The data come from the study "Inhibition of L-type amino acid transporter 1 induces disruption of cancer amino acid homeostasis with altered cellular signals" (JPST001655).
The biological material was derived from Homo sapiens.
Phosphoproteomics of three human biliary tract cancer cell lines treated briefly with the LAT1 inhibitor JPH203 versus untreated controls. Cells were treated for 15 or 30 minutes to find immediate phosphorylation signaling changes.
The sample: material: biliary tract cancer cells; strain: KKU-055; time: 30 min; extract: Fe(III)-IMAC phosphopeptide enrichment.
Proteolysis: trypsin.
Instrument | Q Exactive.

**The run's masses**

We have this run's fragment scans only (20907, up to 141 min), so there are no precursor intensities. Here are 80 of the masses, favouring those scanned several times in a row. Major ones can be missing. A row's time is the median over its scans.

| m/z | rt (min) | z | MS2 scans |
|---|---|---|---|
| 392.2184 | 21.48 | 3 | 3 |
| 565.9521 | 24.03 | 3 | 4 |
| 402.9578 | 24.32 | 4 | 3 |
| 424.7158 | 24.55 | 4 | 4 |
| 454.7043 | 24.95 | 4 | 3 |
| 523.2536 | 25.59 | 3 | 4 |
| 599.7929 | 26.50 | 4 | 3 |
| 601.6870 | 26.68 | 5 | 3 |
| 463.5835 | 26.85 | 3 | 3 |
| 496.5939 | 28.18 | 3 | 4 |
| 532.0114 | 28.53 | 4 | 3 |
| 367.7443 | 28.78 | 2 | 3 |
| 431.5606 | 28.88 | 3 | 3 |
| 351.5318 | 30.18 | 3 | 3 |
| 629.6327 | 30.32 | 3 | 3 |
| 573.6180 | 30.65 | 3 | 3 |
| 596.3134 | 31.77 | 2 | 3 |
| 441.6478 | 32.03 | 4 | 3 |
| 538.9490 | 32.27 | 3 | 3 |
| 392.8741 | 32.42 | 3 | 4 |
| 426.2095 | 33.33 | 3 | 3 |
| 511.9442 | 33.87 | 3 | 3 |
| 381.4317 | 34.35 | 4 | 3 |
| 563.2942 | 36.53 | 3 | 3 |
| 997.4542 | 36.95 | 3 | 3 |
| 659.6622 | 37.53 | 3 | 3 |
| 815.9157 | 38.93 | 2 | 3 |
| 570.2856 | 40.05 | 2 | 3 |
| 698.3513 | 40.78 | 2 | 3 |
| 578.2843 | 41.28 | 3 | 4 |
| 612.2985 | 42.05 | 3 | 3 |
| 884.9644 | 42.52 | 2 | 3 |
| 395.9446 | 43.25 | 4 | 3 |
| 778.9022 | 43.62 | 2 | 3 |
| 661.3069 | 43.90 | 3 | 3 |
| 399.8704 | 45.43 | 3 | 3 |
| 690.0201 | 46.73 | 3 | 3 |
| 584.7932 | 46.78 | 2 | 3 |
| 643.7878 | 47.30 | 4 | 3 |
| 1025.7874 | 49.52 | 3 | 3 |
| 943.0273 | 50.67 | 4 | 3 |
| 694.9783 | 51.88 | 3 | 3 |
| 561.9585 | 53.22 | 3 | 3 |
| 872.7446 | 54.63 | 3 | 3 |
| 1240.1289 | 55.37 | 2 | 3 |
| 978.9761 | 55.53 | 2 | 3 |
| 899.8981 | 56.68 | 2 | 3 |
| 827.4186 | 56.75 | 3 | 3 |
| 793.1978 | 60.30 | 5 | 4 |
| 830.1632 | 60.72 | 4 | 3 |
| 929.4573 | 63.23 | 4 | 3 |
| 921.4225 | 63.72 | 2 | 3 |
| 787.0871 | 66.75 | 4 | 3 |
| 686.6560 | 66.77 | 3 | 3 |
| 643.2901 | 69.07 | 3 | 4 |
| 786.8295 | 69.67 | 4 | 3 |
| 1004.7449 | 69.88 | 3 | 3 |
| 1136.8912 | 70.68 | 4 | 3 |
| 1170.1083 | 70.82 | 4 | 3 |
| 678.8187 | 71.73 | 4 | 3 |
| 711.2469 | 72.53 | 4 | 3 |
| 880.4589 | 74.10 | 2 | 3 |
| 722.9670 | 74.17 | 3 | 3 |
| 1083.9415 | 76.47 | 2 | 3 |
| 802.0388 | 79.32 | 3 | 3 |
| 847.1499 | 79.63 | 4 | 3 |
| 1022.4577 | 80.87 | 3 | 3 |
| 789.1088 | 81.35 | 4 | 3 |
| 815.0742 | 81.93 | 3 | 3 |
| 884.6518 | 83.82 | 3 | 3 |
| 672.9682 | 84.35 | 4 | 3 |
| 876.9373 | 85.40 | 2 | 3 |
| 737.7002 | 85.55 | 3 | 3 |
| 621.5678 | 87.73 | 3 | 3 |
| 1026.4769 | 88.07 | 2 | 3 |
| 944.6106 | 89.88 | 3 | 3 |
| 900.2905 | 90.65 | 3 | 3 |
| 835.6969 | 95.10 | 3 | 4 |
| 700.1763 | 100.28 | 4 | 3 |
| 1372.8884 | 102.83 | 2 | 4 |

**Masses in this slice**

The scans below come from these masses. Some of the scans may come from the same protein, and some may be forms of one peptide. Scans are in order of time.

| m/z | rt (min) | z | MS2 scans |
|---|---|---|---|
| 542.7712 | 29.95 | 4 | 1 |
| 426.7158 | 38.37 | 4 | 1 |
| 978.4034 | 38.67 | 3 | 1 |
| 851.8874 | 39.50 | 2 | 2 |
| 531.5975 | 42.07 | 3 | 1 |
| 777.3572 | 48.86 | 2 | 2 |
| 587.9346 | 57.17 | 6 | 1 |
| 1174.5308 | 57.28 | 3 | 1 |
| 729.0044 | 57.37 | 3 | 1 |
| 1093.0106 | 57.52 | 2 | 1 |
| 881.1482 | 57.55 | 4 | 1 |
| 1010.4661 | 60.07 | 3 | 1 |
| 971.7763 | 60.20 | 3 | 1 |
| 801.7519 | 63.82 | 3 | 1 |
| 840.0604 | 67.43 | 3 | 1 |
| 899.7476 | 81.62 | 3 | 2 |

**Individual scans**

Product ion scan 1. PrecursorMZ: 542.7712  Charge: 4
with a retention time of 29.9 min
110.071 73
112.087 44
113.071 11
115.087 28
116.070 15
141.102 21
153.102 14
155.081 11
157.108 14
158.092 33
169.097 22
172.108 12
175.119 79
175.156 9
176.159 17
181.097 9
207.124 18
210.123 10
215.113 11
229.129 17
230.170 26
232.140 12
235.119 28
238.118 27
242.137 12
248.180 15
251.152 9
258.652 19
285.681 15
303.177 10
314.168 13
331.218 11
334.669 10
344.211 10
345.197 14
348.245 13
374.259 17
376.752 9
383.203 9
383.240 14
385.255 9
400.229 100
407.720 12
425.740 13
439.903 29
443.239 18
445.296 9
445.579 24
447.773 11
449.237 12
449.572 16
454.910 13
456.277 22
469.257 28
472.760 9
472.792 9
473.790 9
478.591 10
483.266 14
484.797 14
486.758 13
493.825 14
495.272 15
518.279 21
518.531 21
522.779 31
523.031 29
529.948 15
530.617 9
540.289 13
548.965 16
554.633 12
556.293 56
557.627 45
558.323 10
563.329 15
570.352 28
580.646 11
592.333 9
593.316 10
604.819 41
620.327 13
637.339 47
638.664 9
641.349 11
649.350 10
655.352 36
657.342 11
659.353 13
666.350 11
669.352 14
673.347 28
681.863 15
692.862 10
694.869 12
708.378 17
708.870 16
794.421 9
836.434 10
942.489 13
Peptide call: (+229.16)-DRGQAGASRPHAPGT(+79.97)PAGR - secure
Assignments:
110.071 imm(H)
112.087 imm(R-NH3)
141.102 internal AP-CO
155.081 internal PG
157.108 y1-H2O
158.092 y1-NH3
169.097 internal AP
175.119 y1
207.124 internal PH-CO
215.113 y2-NH3
230.170 tag ion
232.140 y2
235.119 internal PH
242.137 y5-H3PO4²⁺
251.152 b2²⁺
303.177 y3
345.197 b1
383.203 y4-NH3
400.229 y4
407.720 b6²⁺
443.239 b7²⁺
454.910 b11³⁺
478.591 b12³⁺
483.266 y5-H3PO4
486.758 b8²⁺
518.279 p-H3PO4⁴⁺
518.531 p-H3PO4⁴⁺+i
529.948 b14³⁺
540.289 y6-H3PO4
556.293 b9-NH3²⁺
558.323 b3
593.316 y12-H3PO4²⁺
604.819 b10-NH3²⁺
637.339 y7-H3PO4
657.342 y14-H3PO4²⁺
669.352 b4-NH3
673.347 b11-NH3²⁺
681.863 b11²⁺
692.862 y15-H3PO4²⁺
708.378 y8-H3PO4
708.870 b12-NH3²⁺
794.421 b14²⁺
942.489 y10-H3PO4

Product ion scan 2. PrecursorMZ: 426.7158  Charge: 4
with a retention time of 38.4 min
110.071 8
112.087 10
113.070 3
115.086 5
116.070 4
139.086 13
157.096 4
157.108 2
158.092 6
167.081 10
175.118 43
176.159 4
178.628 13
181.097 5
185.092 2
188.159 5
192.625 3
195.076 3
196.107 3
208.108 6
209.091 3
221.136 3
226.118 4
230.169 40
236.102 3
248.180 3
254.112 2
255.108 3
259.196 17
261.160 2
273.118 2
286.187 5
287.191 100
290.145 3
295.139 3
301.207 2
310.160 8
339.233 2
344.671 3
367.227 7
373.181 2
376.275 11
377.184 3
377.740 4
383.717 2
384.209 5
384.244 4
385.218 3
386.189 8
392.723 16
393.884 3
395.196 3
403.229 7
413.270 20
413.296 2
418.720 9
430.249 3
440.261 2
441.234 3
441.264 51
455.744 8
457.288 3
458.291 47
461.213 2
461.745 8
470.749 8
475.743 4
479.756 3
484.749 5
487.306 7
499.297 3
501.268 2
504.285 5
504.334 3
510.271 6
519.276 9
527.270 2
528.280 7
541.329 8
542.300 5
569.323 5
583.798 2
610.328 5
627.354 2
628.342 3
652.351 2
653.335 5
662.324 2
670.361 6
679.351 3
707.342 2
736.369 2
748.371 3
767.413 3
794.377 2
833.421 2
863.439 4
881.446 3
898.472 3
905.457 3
Peptide call: (+229.16)-GPGQPSS(+79.97)PQRLDR - favoured or (+229.16)-GPGQPS(+79.97)SPQRLDR - outside chance
Assignments (first sequence):
112.087 imm(R-NH3)
157.096 internal PS-CO
157.108 y1-H2O
158.092 y1-NH3
167.081 internal PS-H2O
175.118 y1
185.092 internal PS
226.118 internal QP
230.169 tag ion
259.196 a1
273.118 y2-NH3
287.191 b1
290.145 y2
383.717 y6-H2O²⁺
384.209 y6-NH3²⁺
384.244 b2
385.218 y3-H2O
392.723 y6²⁺
403.229 y3
413.270 a3
441.264 b3
470.749 y8-H3PO4²⁺
519.276 y9-H3PO4²⁺
541.329 a4
542.300 y4-NH3
569.323 b4
610.328 internal PQRLD
670.361 y5-NH3
767.413 y6-NH3

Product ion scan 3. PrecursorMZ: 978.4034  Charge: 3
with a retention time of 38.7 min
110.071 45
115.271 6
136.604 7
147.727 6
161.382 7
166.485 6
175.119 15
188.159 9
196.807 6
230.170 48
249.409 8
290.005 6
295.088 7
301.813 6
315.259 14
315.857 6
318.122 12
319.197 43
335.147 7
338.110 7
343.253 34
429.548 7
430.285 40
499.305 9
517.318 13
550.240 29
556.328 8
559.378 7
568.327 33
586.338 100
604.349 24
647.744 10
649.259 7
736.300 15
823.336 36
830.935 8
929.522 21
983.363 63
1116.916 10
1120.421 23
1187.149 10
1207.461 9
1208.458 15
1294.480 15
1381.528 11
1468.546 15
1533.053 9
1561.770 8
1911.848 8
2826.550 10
Peptide call: (+229.16)-LSSSPPS(+79.97)GSGGGGGASSSSHC(+57.02)SGESQC(+57.02)R - uncertain or (+229.16)-LSSSPPSGS(+79.97)GGGGGASSSSHC(+57.02)SGESQC(+57.02)R - outside chance or (+229.16)-LSSS(+79.97)PPSGSGGGGGASSSSHC(+57.02)SGESQC(+57.02)R - outside chance
Assignments (first sequence):
110.071 imm(H)
175.119 y1
230.170 tag ion
315.259 a1
318.122 y2-NH3
335.147 y2
343.253 b1
430.285 b2
499.305 b3-H2O
517.318 b3
550.240 y4
586.338 b4-H2O
604.349 b4
647.744 y11²⁺
736.300 y6
823.336 y7
983.363 y8
1116.916 y23²⁺
1120.421 y9
1207.461 y10
1294.480 y11
1381.528 y12
1468.546 y13

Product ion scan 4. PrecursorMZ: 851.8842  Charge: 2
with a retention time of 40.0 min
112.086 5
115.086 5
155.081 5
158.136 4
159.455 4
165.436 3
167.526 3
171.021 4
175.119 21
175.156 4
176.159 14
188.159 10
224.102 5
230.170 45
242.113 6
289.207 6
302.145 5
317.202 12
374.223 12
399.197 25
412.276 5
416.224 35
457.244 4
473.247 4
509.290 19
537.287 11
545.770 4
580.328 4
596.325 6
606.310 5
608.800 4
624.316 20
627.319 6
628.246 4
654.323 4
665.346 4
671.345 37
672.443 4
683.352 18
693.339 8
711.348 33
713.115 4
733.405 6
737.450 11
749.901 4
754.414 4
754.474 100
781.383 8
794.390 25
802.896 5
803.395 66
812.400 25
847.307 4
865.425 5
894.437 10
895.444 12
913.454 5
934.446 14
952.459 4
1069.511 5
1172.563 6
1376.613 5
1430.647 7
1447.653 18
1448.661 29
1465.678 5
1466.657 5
Peptide call: (+229.16)-SGYSSPGS(+79.97)PGTPGSR - secure
Assignments:
112.086 imm(R-NH3)
175.119 y1
224.102 internal SPG-H2O
230.170 tag ion
242.113 internal SPG
289.207 a1
302.145 y3-NH3
317.202 b1
374.223 b2
399.197 y4-NH3
416.224 y4
509.290 a3
537.287 b3
596.325 a4
606.310 b4-H2O
624.316 b4
654.323 y7-NH3
671.345 y7
683.352 a5
693.339 b5-H2O
711.348 b5
802.896 p-H3PO4²⁺
865.425 b7
894.437 y10-H3PO4
934.446 b8-H3PO4

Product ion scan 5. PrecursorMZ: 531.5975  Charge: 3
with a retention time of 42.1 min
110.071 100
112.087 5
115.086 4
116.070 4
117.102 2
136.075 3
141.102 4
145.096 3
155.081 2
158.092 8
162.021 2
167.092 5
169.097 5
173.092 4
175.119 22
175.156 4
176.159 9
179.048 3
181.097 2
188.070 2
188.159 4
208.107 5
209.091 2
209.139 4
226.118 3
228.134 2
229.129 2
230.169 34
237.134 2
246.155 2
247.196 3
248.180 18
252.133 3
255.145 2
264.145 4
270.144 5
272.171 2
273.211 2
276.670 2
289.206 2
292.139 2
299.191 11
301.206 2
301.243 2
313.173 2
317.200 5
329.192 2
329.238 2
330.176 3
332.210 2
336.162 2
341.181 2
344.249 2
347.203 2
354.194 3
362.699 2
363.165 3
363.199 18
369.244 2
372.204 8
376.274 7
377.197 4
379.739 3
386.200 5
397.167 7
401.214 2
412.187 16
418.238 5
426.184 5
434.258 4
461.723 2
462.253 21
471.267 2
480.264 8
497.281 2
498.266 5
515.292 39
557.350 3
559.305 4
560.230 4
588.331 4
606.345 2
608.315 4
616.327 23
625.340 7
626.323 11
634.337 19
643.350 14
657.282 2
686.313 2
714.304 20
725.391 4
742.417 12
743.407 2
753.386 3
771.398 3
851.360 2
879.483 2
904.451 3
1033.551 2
Peptide call: (+229.16)-S(+79.97)YPGHVQPATAR - secure
Assignments:
110.071 imm(H)
112.087 imm(R-NH3)
136.075 imm(Y)
141.102 internal PA-CO
145.096 internal AT-CO
155.081 internal PG
158.092 y1-NH3
169.097 internal PA
173.092 internal AT
175.119 y1
209.139 internal HV-CO
226.118 internal QP
228.134 internal VQ
229.129 y2-NH3
230.169 tag ion
237.134 internal HV
246.155 y2
252.133 internal PAT-H2O
270.144 internal PAT
292.139 internal PGH
313.173 y6-H2O²⁺
329.192 y3-H2O
330.176 y3-NH3
341.181 internal PATA
347.203 y3
363.199 y7-NH3²⁺
377.197 b5-H3PO4²⁺
397.167 b1
401.214 y4-NH3
418.238 y4
426.184 b5²⁺
462.253 b2-H3PO4
497.281 y5-H2O
498.266 y5-NH3
515.292 y5
559.305 b3-H3PO4
560.230 b2
616.327 b4-H3PO4
625.340 y6-H2O
626.323 y6-NH3
643.350 y6
657.282 b3
686.313 a4
714.304 b4
725.391 y7-NH3
742.417 y7
753.386 b5-H3PO4
851.360 b5
879.483 y8
1033.551 y10

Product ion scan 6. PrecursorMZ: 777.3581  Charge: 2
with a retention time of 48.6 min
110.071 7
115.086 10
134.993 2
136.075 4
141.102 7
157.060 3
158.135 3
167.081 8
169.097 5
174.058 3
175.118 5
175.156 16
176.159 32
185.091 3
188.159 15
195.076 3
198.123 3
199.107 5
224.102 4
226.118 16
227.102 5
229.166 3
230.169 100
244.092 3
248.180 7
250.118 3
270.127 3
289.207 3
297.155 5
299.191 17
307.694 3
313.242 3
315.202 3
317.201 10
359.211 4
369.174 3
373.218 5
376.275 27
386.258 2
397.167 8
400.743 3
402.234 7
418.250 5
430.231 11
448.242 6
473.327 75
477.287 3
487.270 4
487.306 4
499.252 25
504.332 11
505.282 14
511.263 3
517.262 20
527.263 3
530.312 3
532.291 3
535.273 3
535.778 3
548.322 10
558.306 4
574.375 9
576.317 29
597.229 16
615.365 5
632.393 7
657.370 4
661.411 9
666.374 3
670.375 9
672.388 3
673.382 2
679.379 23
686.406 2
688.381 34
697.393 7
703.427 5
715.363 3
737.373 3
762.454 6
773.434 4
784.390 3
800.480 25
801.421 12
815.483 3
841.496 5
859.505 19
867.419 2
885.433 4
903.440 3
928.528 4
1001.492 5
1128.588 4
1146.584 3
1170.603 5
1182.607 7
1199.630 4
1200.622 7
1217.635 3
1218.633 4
Peptide call: (+229.16)-S(+79.97)MS(+79.97)PTSTPK(+229.16) - secure
Assignments:
230.169 tag ion
369.174 a1
373.218 y5-NH3²⁺
376.275 y1
397.167 b1
430.231 b2-H3PO4
473.327 y2
574.375 y3
597.229 b3-H3PO4
661.411 y4
762.454 y5
841.496 y6-H2O
859.505 y6
928.528 y7-H3PO4

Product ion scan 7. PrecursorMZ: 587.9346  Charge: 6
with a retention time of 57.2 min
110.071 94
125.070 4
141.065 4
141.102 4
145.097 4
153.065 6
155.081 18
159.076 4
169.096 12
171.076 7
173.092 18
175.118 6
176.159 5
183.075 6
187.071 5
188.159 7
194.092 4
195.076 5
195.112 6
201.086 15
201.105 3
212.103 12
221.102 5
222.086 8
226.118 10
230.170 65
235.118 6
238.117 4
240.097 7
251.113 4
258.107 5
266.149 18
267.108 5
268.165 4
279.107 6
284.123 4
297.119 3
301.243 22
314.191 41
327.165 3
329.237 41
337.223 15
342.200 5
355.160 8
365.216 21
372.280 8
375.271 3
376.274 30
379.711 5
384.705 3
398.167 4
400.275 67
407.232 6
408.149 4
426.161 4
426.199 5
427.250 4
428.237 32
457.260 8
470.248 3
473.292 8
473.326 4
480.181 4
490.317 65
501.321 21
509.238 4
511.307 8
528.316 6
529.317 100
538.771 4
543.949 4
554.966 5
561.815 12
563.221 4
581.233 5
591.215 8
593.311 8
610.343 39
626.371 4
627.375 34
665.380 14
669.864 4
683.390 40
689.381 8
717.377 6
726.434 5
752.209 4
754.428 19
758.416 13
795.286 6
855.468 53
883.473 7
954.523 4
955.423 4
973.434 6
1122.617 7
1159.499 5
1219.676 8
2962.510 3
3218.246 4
Peptide call: (+229.16)-VAEPGAEAT(+79.97)S(+79.97)STGEESGSEHPPAVPMHNK(+229.16) as its M+1 isotope - outside chance or (+229.16)-VAEPGAEAT(+79.97)SS(+79.97)TGEESGSEHPPAVPMHNK(+229.16) as its M+1 isotope - outside chance or (+229.16)-VAEPGAEAT(+79.97)SSTGEES(+79.97)GSEHPPAVPMHNK(+229.16) as its M+1 isotope - outside chance or (+229.16)-VAEPGAEAT(+79.97)SST(+79.97)GEESGSEHPPAVPMHNK(+229.16) as its M+1 isotope - outside chance
Assignments (first sequence):
110.071 imm(H)
141.065 internal TG-H2O
141.102 internal PA-CO
155.081 internal PG
159.076 internal TG
169.096 internal PA
173.092 internal AE-CO
183.075 internal AE-H2O
187.071 internal GE
195.112 internal PP
201.086 internal AE
226.118 internal PGA
230.170 tag ion
235.118 internal HP
240.097 internal GAE-H2O
258.107 internal GAE
266.149 internal PPA
267.108 internal EH
268.165 internal PAV
284.123 internal EPG
301.243 a1
314.191 y3²⁺
329.237 b1
355.160 internal AEPG
365.216 internal PPAV
372.280 a2
376.274 y1
379.711 y4²⁺
400.275 b2
407.232 y9³⁺
426.199 internal PGAEA
428.237 y5²⁺
473.292 y2-NH3
490.317 y2
501.321 a3
511.307 b3-H2O
529.317 b3
543.949 y13³⁺
561.815 y8²⁺
593.311 internal PPAVPM
610.343 y9²⁺
626.371 b4
627.375 y3
665.380 b5-H2O
683.390 b5
726.434 a6
754.428 b6
758.416 y4
855.468 y5
883.473 b7
1122.617 y8
1219.676 y9

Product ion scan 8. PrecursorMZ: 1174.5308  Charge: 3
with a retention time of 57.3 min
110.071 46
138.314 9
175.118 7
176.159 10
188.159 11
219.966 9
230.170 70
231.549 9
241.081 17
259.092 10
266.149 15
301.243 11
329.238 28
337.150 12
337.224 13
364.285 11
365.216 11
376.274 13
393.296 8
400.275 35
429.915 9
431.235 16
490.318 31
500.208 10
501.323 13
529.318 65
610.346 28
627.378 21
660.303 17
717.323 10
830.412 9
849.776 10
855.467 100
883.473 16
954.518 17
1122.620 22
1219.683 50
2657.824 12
Peptide call: (+229.16)-VAEPGAEATS(+79.97)STGEESGS(+79.97)EHPPAVPMHNK(+229.16) - outside chance or (+229.16)-VAEPGAEATS(+79.97)STGEES(+79.97)GSEHPPAVPMHNK(+229.16) - outside chance or (+229.16)-VAEPGAEATS(+79.97)S(+79.97)TGEESGSEHPPAVPMHNK(+229.16) - outside chance or (+229.16)-VAEPGAEATSS(+79.97)TGEESGS(+79.97)EHPPAVPMHNK(+229.16) - outside chance
Assignments (first sequence):
110.071 imm(H)
230.170 tag ion
241.081 internal EE-H2O
259.092 internal EE
266.149 internal PPA
301.243 a1
329.238 b1
365.216 internal PPAV
376.274 y1
400.275 b2
490.318 y2
501.323 a3
529.318 b3
610.346 y9²⁺
627.378 y3
855.467 y5
883.473 b7
954.518 b8
1122.620 y8
1219.683 y9

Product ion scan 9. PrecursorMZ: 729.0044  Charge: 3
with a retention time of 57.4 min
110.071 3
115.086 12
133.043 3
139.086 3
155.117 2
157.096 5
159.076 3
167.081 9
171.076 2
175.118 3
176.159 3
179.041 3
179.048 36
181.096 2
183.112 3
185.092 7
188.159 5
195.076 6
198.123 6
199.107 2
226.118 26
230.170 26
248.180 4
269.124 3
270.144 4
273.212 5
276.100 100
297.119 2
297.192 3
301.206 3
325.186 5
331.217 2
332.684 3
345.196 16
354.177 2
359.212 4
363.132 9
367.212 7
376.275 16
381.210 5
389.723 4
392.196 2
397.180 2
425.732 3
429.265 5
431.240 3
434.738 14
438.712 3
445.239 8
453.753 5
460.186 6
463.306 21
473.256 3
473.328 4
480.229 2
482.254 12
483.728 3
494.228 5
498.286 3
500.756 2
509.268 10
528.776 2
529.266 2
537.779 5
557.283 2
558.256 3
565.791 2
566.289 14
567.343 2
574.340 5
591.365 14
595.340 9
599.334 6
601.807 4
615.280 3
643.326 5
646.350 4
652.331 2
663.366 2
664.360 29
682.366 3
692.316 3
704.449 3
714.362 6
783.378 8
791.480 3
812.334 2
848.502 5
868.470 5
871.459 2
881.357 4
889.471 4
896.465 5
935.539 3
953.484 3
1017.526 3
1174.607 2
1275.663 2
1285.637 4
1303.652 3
Peptide call: (+229.16)-AQS(+79.97)TDS(+79.97)LGTSGSLQSK(+229.16) - uncertain or (+229.16)-AQST(+79.97)DS(+79.97)LGTSGSLQSK(+229.16) - outside chance
Assignments (first sequence):
230.170 tag ion
273.212 a1
301.206 b1
376.275 y1
429.265 b2
463.306 y2
498.286 b3-H3PO4
574.340 y3-NH3
591.365 y3
599.334 b4-H3PO4
704.449 y4
714.362 b5-H3PO4
791.480 y5
812.334 b5
848.502 y6
881.357 b6-H3PO4
935.539 y7

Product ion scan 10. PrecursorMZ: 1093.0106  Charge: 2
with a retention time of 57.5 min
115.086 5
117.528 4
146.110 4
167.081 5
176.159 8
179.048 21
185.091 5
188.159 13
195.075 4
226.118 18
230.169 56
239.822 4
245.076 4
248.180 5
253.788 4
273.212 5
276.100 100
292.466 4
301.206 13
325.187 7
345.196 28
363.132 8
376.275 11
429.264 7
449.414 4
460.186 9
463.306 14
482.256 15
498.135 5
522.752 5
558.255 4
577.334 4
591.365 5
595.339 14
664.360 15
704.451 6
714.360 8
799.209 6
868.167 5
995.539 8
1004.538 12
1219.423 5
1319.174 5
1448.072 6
Peptide call: (+229.16)-AQST(+79.97)DSLGTSGS(+79.97)LQSK(+229.16) - outside chance or (+229.16)-AQS(+79.97)TDSLGTSGS(+79.97)LQSK(+229.16) - outside chance or (+229.16)-AQST(+79.97)DS(+79.97)LGTSGSLQSK(+229.16) - outside chance or (+229.16)-AQST(+79.97)DSLGTS(+79.97)GSLQSK(+229.16) - outside chance
Assignments (first sequence):
230.169 tag ion
273.212 a1
301.206 b1
376.275 y1
429.264 b2
463.306 y2
591.365 y3
704.451 y4
714.360 b5-H3PO4

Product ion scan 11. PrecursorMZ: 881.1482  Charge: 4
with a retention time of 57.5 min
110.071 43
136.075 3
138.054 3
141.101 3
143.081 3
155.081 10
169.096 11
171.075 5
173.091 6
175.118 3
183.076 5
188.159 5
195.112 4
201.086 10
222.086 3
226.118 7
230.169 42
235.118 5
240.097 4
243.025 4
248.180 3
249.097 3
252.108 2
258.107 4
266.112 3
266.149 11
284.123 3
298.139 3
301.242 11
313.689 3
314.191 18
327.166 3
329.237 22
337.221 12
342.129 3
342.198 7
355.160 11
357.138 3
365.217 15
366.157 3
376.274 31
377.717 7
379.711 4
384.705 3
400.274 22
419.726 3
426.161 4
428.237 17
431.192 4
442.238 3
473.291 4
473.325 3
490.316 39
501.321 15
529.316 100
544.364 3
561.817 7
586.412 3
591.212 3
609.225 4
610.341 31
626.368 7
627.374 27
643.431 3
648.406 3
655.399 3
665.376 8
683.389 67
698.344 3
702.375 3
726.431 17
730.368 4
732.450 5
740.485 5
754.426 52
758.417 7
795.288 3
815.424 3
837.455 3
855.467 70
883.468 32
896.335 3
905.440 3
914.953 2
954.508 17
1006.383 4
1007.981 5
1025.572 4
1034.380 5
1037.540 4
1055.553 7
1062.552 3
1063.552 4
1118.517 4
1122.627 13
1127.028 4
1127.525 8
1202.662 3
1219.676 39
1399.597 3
Peptide call: (+229.16)-VAEPGAEATS(+79.97)S(+79.97)TGEESGSEHPPAVPMHNK(+229.16) - outside chance or (+229.16)-VAEPGAEATSS(+79.97)TGEES(+79.97)GSEHPPAVPMHNK(+229.16) - outside chance or (+229.16)-VAEPGAEATSS(+79.97)T(+79.97)GEESGSEHPPAVPMHNK(+229.16) - outside chance or (+229.16)-VAEPGAEATS(+79.97)STGEES(+79.97)GSEHPPAVPMHNK(+229.16) - outside chance
Assignments (first sequence):
110.071 imm(H)
141.101 internal PA-CO
155.081 internal PG
169.096 internal PA
173.091 internal AT
183.076 internal AE-H2O
195.112 internal PP
201.086 internal AE
226.118 internal PGA
230.169 tag ion
235.118 internal HP
240.097 internal GAE-H2O
252.108 internal HN
258.107 internal GAE
266.112 internal EPG-H2O
266.149 internal PPA
284.123 internal EPG
298.139 internal AEP
301.242 a1
314.191 y3²⁺
329.237 b1
355.160 internal AEPG
365.217 internal PPAV
366.157 internal PMH
376.274 y1
379.711 y4²⁺
400.274 b2
419.726 y5-NH3²⁺
428.237 y5²⁺
473.291 y2-NH3
490.316 y2
501.321 a3
529.316 b3
561.817 y8²⁺
610.341 y9²⁺
626.368 b4
627.374 y3
655.399 a5
665.376 b5-H2O
683.389 b5
726.431 a6
754.426 b6
758.417 y4
815.424 y13²⁺
855.467 y5
883.468 b7
954.508 b8
1007.981 y17-NH3²⁺
1025.572 y7
1037.540 b9-H2O
1055.553 b9
1122.627 y8
1219.676 y9

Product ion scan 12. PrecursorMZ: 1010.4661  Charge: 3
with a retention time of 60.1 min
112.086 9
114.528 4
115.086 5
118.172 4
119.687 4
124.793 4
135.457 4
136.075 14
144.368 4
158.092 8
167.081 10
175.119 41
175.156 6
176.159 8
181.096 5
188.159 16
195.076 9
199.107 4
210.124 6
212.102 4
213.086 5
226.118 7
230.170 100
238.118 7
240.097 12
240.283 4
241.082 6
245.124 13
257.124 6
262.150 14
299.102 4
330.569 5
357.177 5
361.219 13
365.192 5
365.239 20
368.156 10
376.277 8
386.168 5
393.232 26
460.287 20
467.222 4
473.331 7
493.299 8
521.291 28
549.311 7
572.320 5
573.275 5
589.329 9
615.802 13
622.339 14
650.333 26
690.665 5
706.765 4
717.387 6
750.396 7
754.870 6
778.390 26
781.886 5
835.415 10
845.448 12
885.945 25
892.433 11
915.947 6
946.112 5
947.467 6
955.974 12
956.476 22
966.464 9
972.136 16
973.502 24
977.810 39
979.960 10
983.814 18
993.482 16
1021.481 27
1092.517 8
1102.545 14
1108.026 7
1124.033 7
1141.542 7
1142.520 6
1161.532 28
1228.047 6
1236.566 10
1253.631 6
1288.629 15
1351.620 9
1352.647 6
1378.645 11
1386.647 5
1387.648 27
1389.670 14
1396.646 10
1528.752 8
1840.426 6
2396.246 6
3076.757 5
Peptide call: (+229.16)-YQEQGGEAS(+79.97)PQRTWEQQQEVVSR - secure
Assignments:
112.086 imm(R-NH3)
136.075 imm(Y)
158.092 y1-NH3
175.119 y1
226.118 internal PQ
230.170 tag ion
245.124 y2-NH3
257.124 internal QQ
262.150 y2
357.177 internal QEV
361.219 y3
365.239 a1
368.156 internal QEQ-H2O
386.168 internal QEQ
393.232 b1
460.287 y4
493.299 a2
521.291 b2
573.275 internal RTWE
589.329 y5
622.339 a3
650.333 b3
717.387 y6
750.396 a4
778.390 b4
835.415 b5
845.448 y7
885.945 y14²⁺
892.433 b6
955.974 y16-H3PO4²⁺
956.476 y8-NH3
973.502 y8
977.810 p-H3PO4³⁺
979.960 b15-H3PO4²⁺
993.482 a7
1021.481 b7
1092.517 b8
1102.545 y9
1108.026 b17-H3PO4²⁺
1141.542 y20-H3PO4²⁺
1161.532 b9-H3PO4
1236.566 b19-H3PO4²⁺
1288.629 y10
1386.647 b11-H3PO4
1389.670 y11
1528.752 y12-NH3

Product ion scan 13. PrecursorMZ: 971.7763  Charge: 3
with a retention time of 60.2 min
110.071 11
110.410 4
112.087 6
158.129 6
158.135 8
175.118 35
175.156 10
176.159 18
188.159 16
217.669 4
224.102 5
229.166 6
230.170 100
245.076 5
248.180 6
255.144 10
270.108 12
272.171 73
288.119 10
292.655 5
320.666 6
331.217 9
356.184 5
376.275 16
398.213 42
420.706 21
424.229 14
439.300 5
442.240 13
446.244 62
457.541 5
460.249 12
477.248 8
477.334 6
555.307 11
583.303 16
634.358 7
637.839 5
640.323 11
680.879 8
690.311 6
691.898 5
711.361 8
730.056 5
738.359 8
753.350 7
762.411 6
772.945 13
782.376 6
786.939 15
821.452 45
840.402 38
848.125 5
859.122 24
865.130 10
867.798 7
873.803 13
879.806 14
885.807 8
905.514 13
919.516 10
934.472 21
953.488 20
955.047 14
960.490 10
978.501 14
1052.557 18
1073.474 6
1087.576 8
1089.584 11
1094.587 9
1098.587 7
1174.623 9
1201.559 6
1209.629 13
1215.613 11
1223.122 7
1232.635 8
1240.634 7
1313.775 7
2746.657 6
Peptide call: (+229.16)-TDHGAEIVYK(+229.16)S(+79.97)PVVS(+79.97)GDTS(+79.97)PR - probable
Assignments:
110.071 imm(H)
112.087 imm(R-NH3)
175.118 y1
230.170 tag ion
255.144 y2-NH3
272.171 y2
320.666 b4²⁺
331.217 b1
356.184 b5²⁺
420.706 b6²⁺
442.240 y4-H3PO4
446.244 b2
477.248 b7²⁺
555.307 a3
583.303 b3
640.323 b4
711.361 b5
786.939 b10²⁺
821.452 b11-H3PO4²⁺
840.402 b6
919.516 b13-H3PO4²⁺
953.488 b7
1052.557 b8
1215.613 b9

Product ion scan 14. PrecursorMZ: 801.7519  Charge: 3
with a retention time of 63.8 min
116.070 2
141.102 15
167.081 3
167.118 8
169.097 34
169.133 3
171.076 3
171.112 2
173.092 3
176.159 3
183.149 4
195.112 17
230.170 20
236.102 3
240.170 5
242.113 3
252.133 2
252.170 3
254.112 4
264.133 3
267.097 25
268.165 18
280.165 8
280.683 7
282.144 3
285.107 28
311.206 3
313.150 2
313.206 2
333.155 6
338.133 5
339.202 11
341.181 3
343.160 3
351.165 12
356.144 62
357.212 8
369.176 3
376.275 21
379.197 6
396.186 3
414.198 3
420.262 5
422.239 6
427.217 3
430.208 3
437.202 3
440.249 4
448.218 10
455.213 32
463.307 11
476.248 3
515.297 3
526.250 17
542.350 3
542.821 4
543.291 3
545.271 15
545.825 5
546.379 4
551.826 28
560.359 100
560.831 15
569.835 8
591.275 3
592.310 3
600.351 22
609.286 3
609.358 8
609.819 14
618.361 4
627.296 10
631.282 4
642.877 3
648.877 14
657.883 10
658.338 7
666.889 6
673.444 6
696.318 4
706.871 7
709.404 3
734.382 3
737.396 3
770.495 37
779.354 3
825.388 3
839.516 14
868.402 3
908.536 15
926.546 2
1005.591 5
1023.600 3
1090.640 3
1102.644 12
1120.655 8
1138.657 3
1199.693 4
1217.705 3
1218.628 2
Peptide call: not identified

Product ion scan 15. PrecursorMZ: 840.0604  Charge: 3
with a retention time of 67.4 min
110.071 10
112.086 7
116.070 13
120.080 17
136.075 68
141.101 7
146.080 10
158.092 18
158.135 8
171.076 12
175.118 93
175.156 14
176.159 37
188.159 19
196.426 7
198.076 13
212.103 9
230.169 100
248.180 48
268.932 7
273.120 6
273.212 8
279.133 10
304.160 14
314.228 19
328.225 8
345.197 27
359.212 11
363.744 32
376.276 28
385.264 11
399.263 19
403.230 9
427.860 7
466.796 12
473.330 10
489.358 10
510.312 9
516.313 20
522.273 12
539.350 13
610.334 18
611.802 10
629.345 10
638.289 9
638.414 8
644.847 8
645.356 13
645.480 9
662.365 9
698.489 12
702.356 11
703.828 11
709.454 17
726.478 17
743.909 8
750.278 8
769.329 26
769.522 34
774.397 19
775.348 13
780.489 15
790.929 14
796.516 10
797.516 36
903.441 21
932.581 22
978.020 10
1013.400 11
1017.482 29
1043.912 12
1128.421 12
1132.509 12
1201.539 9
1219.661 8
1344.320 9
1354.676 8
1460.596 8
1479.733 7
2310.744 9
Peptide call: (+229.16)-RGLVAAYSGDS(+79.97)DNEEELVER - secure
Assignments:
112.086 imm(R-NH3)
136.075 imm(Y)
158.092 y1-NH3
175.118 y1
230.169 tag ion
304.160 y2
328.225 b4²⁺
363.744 b5²⁺
399.263 b6²⁺
403.230 y3
516.313 y4
539.350 b3-NH3
610.334 b10²⁺
638.414 b4-NH3
644.847 b11-H3PO4²⁺
645.356 y5
698.489 a5
702.356 b12-H3PO4²⁺
709.454 b5-NH3
726.478 b5
769.522 a6
774.397 y6
780.489 b6-NH3
797.516 b6
903.441 y7
1017.482 y8
1132.509 y9
1201.539 y10-H3PO4
1219.661 b10

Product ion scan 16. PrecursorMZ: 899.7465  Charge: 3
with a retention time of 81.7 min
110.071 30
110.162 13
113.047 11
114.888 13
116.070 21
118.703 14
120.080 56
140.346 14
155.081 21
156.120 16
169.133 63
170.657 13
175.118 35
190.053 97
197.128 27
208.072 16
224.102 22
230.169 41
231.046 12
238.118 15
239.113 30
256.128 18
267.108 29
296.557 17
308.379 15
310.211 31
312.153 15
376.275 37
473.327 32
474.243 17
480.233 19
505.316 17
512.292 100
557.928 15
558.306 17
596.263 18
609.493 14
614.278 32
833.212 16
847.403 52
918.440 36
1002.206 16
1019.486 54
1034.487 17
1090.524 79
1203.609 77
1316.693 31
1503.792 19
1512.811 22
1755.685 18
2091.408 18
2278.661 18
Peptide call: (+42.01)-M(+15.99)NTS(+79.97)PGTVGSDPVILATAGYDHTVR - favoured or (+42.01)-M(+15.99)NT(+79.97)SPGTVGSDPVILATAGYDHTVR - outside chance
Assignments (first sequence):
110.071 imm(H)
155.081 internal PG
169.133 internal PV-CO
175.118 y1
190.053 b1
197.128 internal PV
238.118 internal PGT-H2O
239.113 internal HT
256.128 internal PGT
310.211 internal PVI
312.153 internal DPV
512.292 y4
847.403 y7
918.440 y8
1019.486 y9
1090.524 y10
1203.609 y11
1316.693 y12
1512.811 y14

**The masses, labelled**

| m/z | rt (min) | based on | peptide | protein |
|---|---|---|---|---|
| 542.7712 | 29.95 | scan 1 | (+229.16)-DRGQAGASRPHAPGT(+79.97)PAGR | a variant or close relative of DDX54 |
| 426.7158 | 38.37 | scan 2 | (+229.16)-GPGQPSS(+79.97)PQRLDR (site uncertain) | CD2BP2 |
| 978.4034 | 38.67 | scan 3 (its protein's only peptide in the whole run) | (+229.16)-LSSSPPS(+79.97)GSGGGGGASSSSHC(+57.02)SGESQC(+57.02)R (site uncertain) | AMMECR1 (rests on one peptide) |
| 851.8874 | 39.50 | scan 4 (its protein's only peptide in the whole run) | (+229.16)-SGYSSPGS(+79.97)PGTPGSR | MAPT (rests on one peptide) |
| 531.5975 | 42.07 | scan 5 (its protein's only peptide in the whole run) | (+229.16)-S(+79.97)YPGHVQPATAR | HOOK3 (rests on one peptide) |
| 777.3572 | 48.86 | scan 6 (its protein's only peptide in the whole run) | (+229.16)-S(+79.97)MS(+79.97)PTSTPK(+229.16) | PCF11 (rests on one peptide) |
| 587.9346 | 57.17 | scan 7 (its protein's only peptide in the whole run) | (+229.16)-VAEPGAEAT(+79.97)S(+79.97)STGEESGSEHPPAVPMHNK(+229.16) as its M+1 isotope (only a guess) | RRP1B, if the peptide is right (rests on one peptide) |
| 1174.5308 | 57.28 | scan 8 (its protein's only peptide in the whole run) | (+229.16)-VAEPGAEATS(+79.97)STGEESGS(+79.97)EHPPAVPMHNK(+229.16) (only a guess) | RRP1B, if the peptide is right (rests on one peptide) |
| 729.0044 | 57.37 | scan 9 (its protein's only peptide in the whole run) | (+229.16)-AQS(+79.97)TDS(+79.97)LGTSGSLQSK(+229.16) (site uncertain) | RABEP1 (rests on one peptide) |
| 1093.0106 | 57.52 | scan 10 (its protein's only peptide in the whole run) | (+229.16)-AQST(+79.97)DSLGTSGS(+79.97)LQSK(+229.16) (only a guess) | RABEP1, if the peptide is right (rests on one peptide) |
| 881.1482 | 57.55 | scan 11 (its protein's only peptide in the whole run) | (+229.16)-VAEPGAEATS(+79.97)S(+79.97)TGEESGSEHPPAVPMHNK(+229.16) (only a guess) | RRP1B, if the peptide is right (rests on one peptide) |
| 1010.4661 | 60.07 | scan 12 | (+229.16)-YQEQGGEAS(+79.97)PQRTWEQQQEVVSR | DBNL |
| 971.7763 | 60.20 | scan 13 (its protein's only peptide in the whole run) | (+229.16)-TDHGAEIVYK(+229.16)S(+79.97)PVVS(+79.97)GDTS(+79.97)PR | MAPT (rests on one peptide) |
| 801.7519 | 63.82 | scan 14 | unknown | - |
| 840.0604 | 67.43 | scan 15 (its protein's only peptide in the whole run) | (+229.16)-RGLVAAYSGDS(+79.97)DNEEELVER | RBM5 (rests on one peptide) |
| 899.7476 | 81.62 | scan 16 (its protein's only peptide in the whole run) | (+42.01)-M(+15.99)NTS(+79.97)PGTVGSDPVILATAGYDHTVR (uncertain) | MLST8, if the peptide is right (rests on one peptide) |

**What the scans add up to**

- Scans 4 and 13: 2 peptides of Microtubule-associated protein tau (MAPT, P10636). These scans cover residues 512-526 and 703-723 of its 758 residues.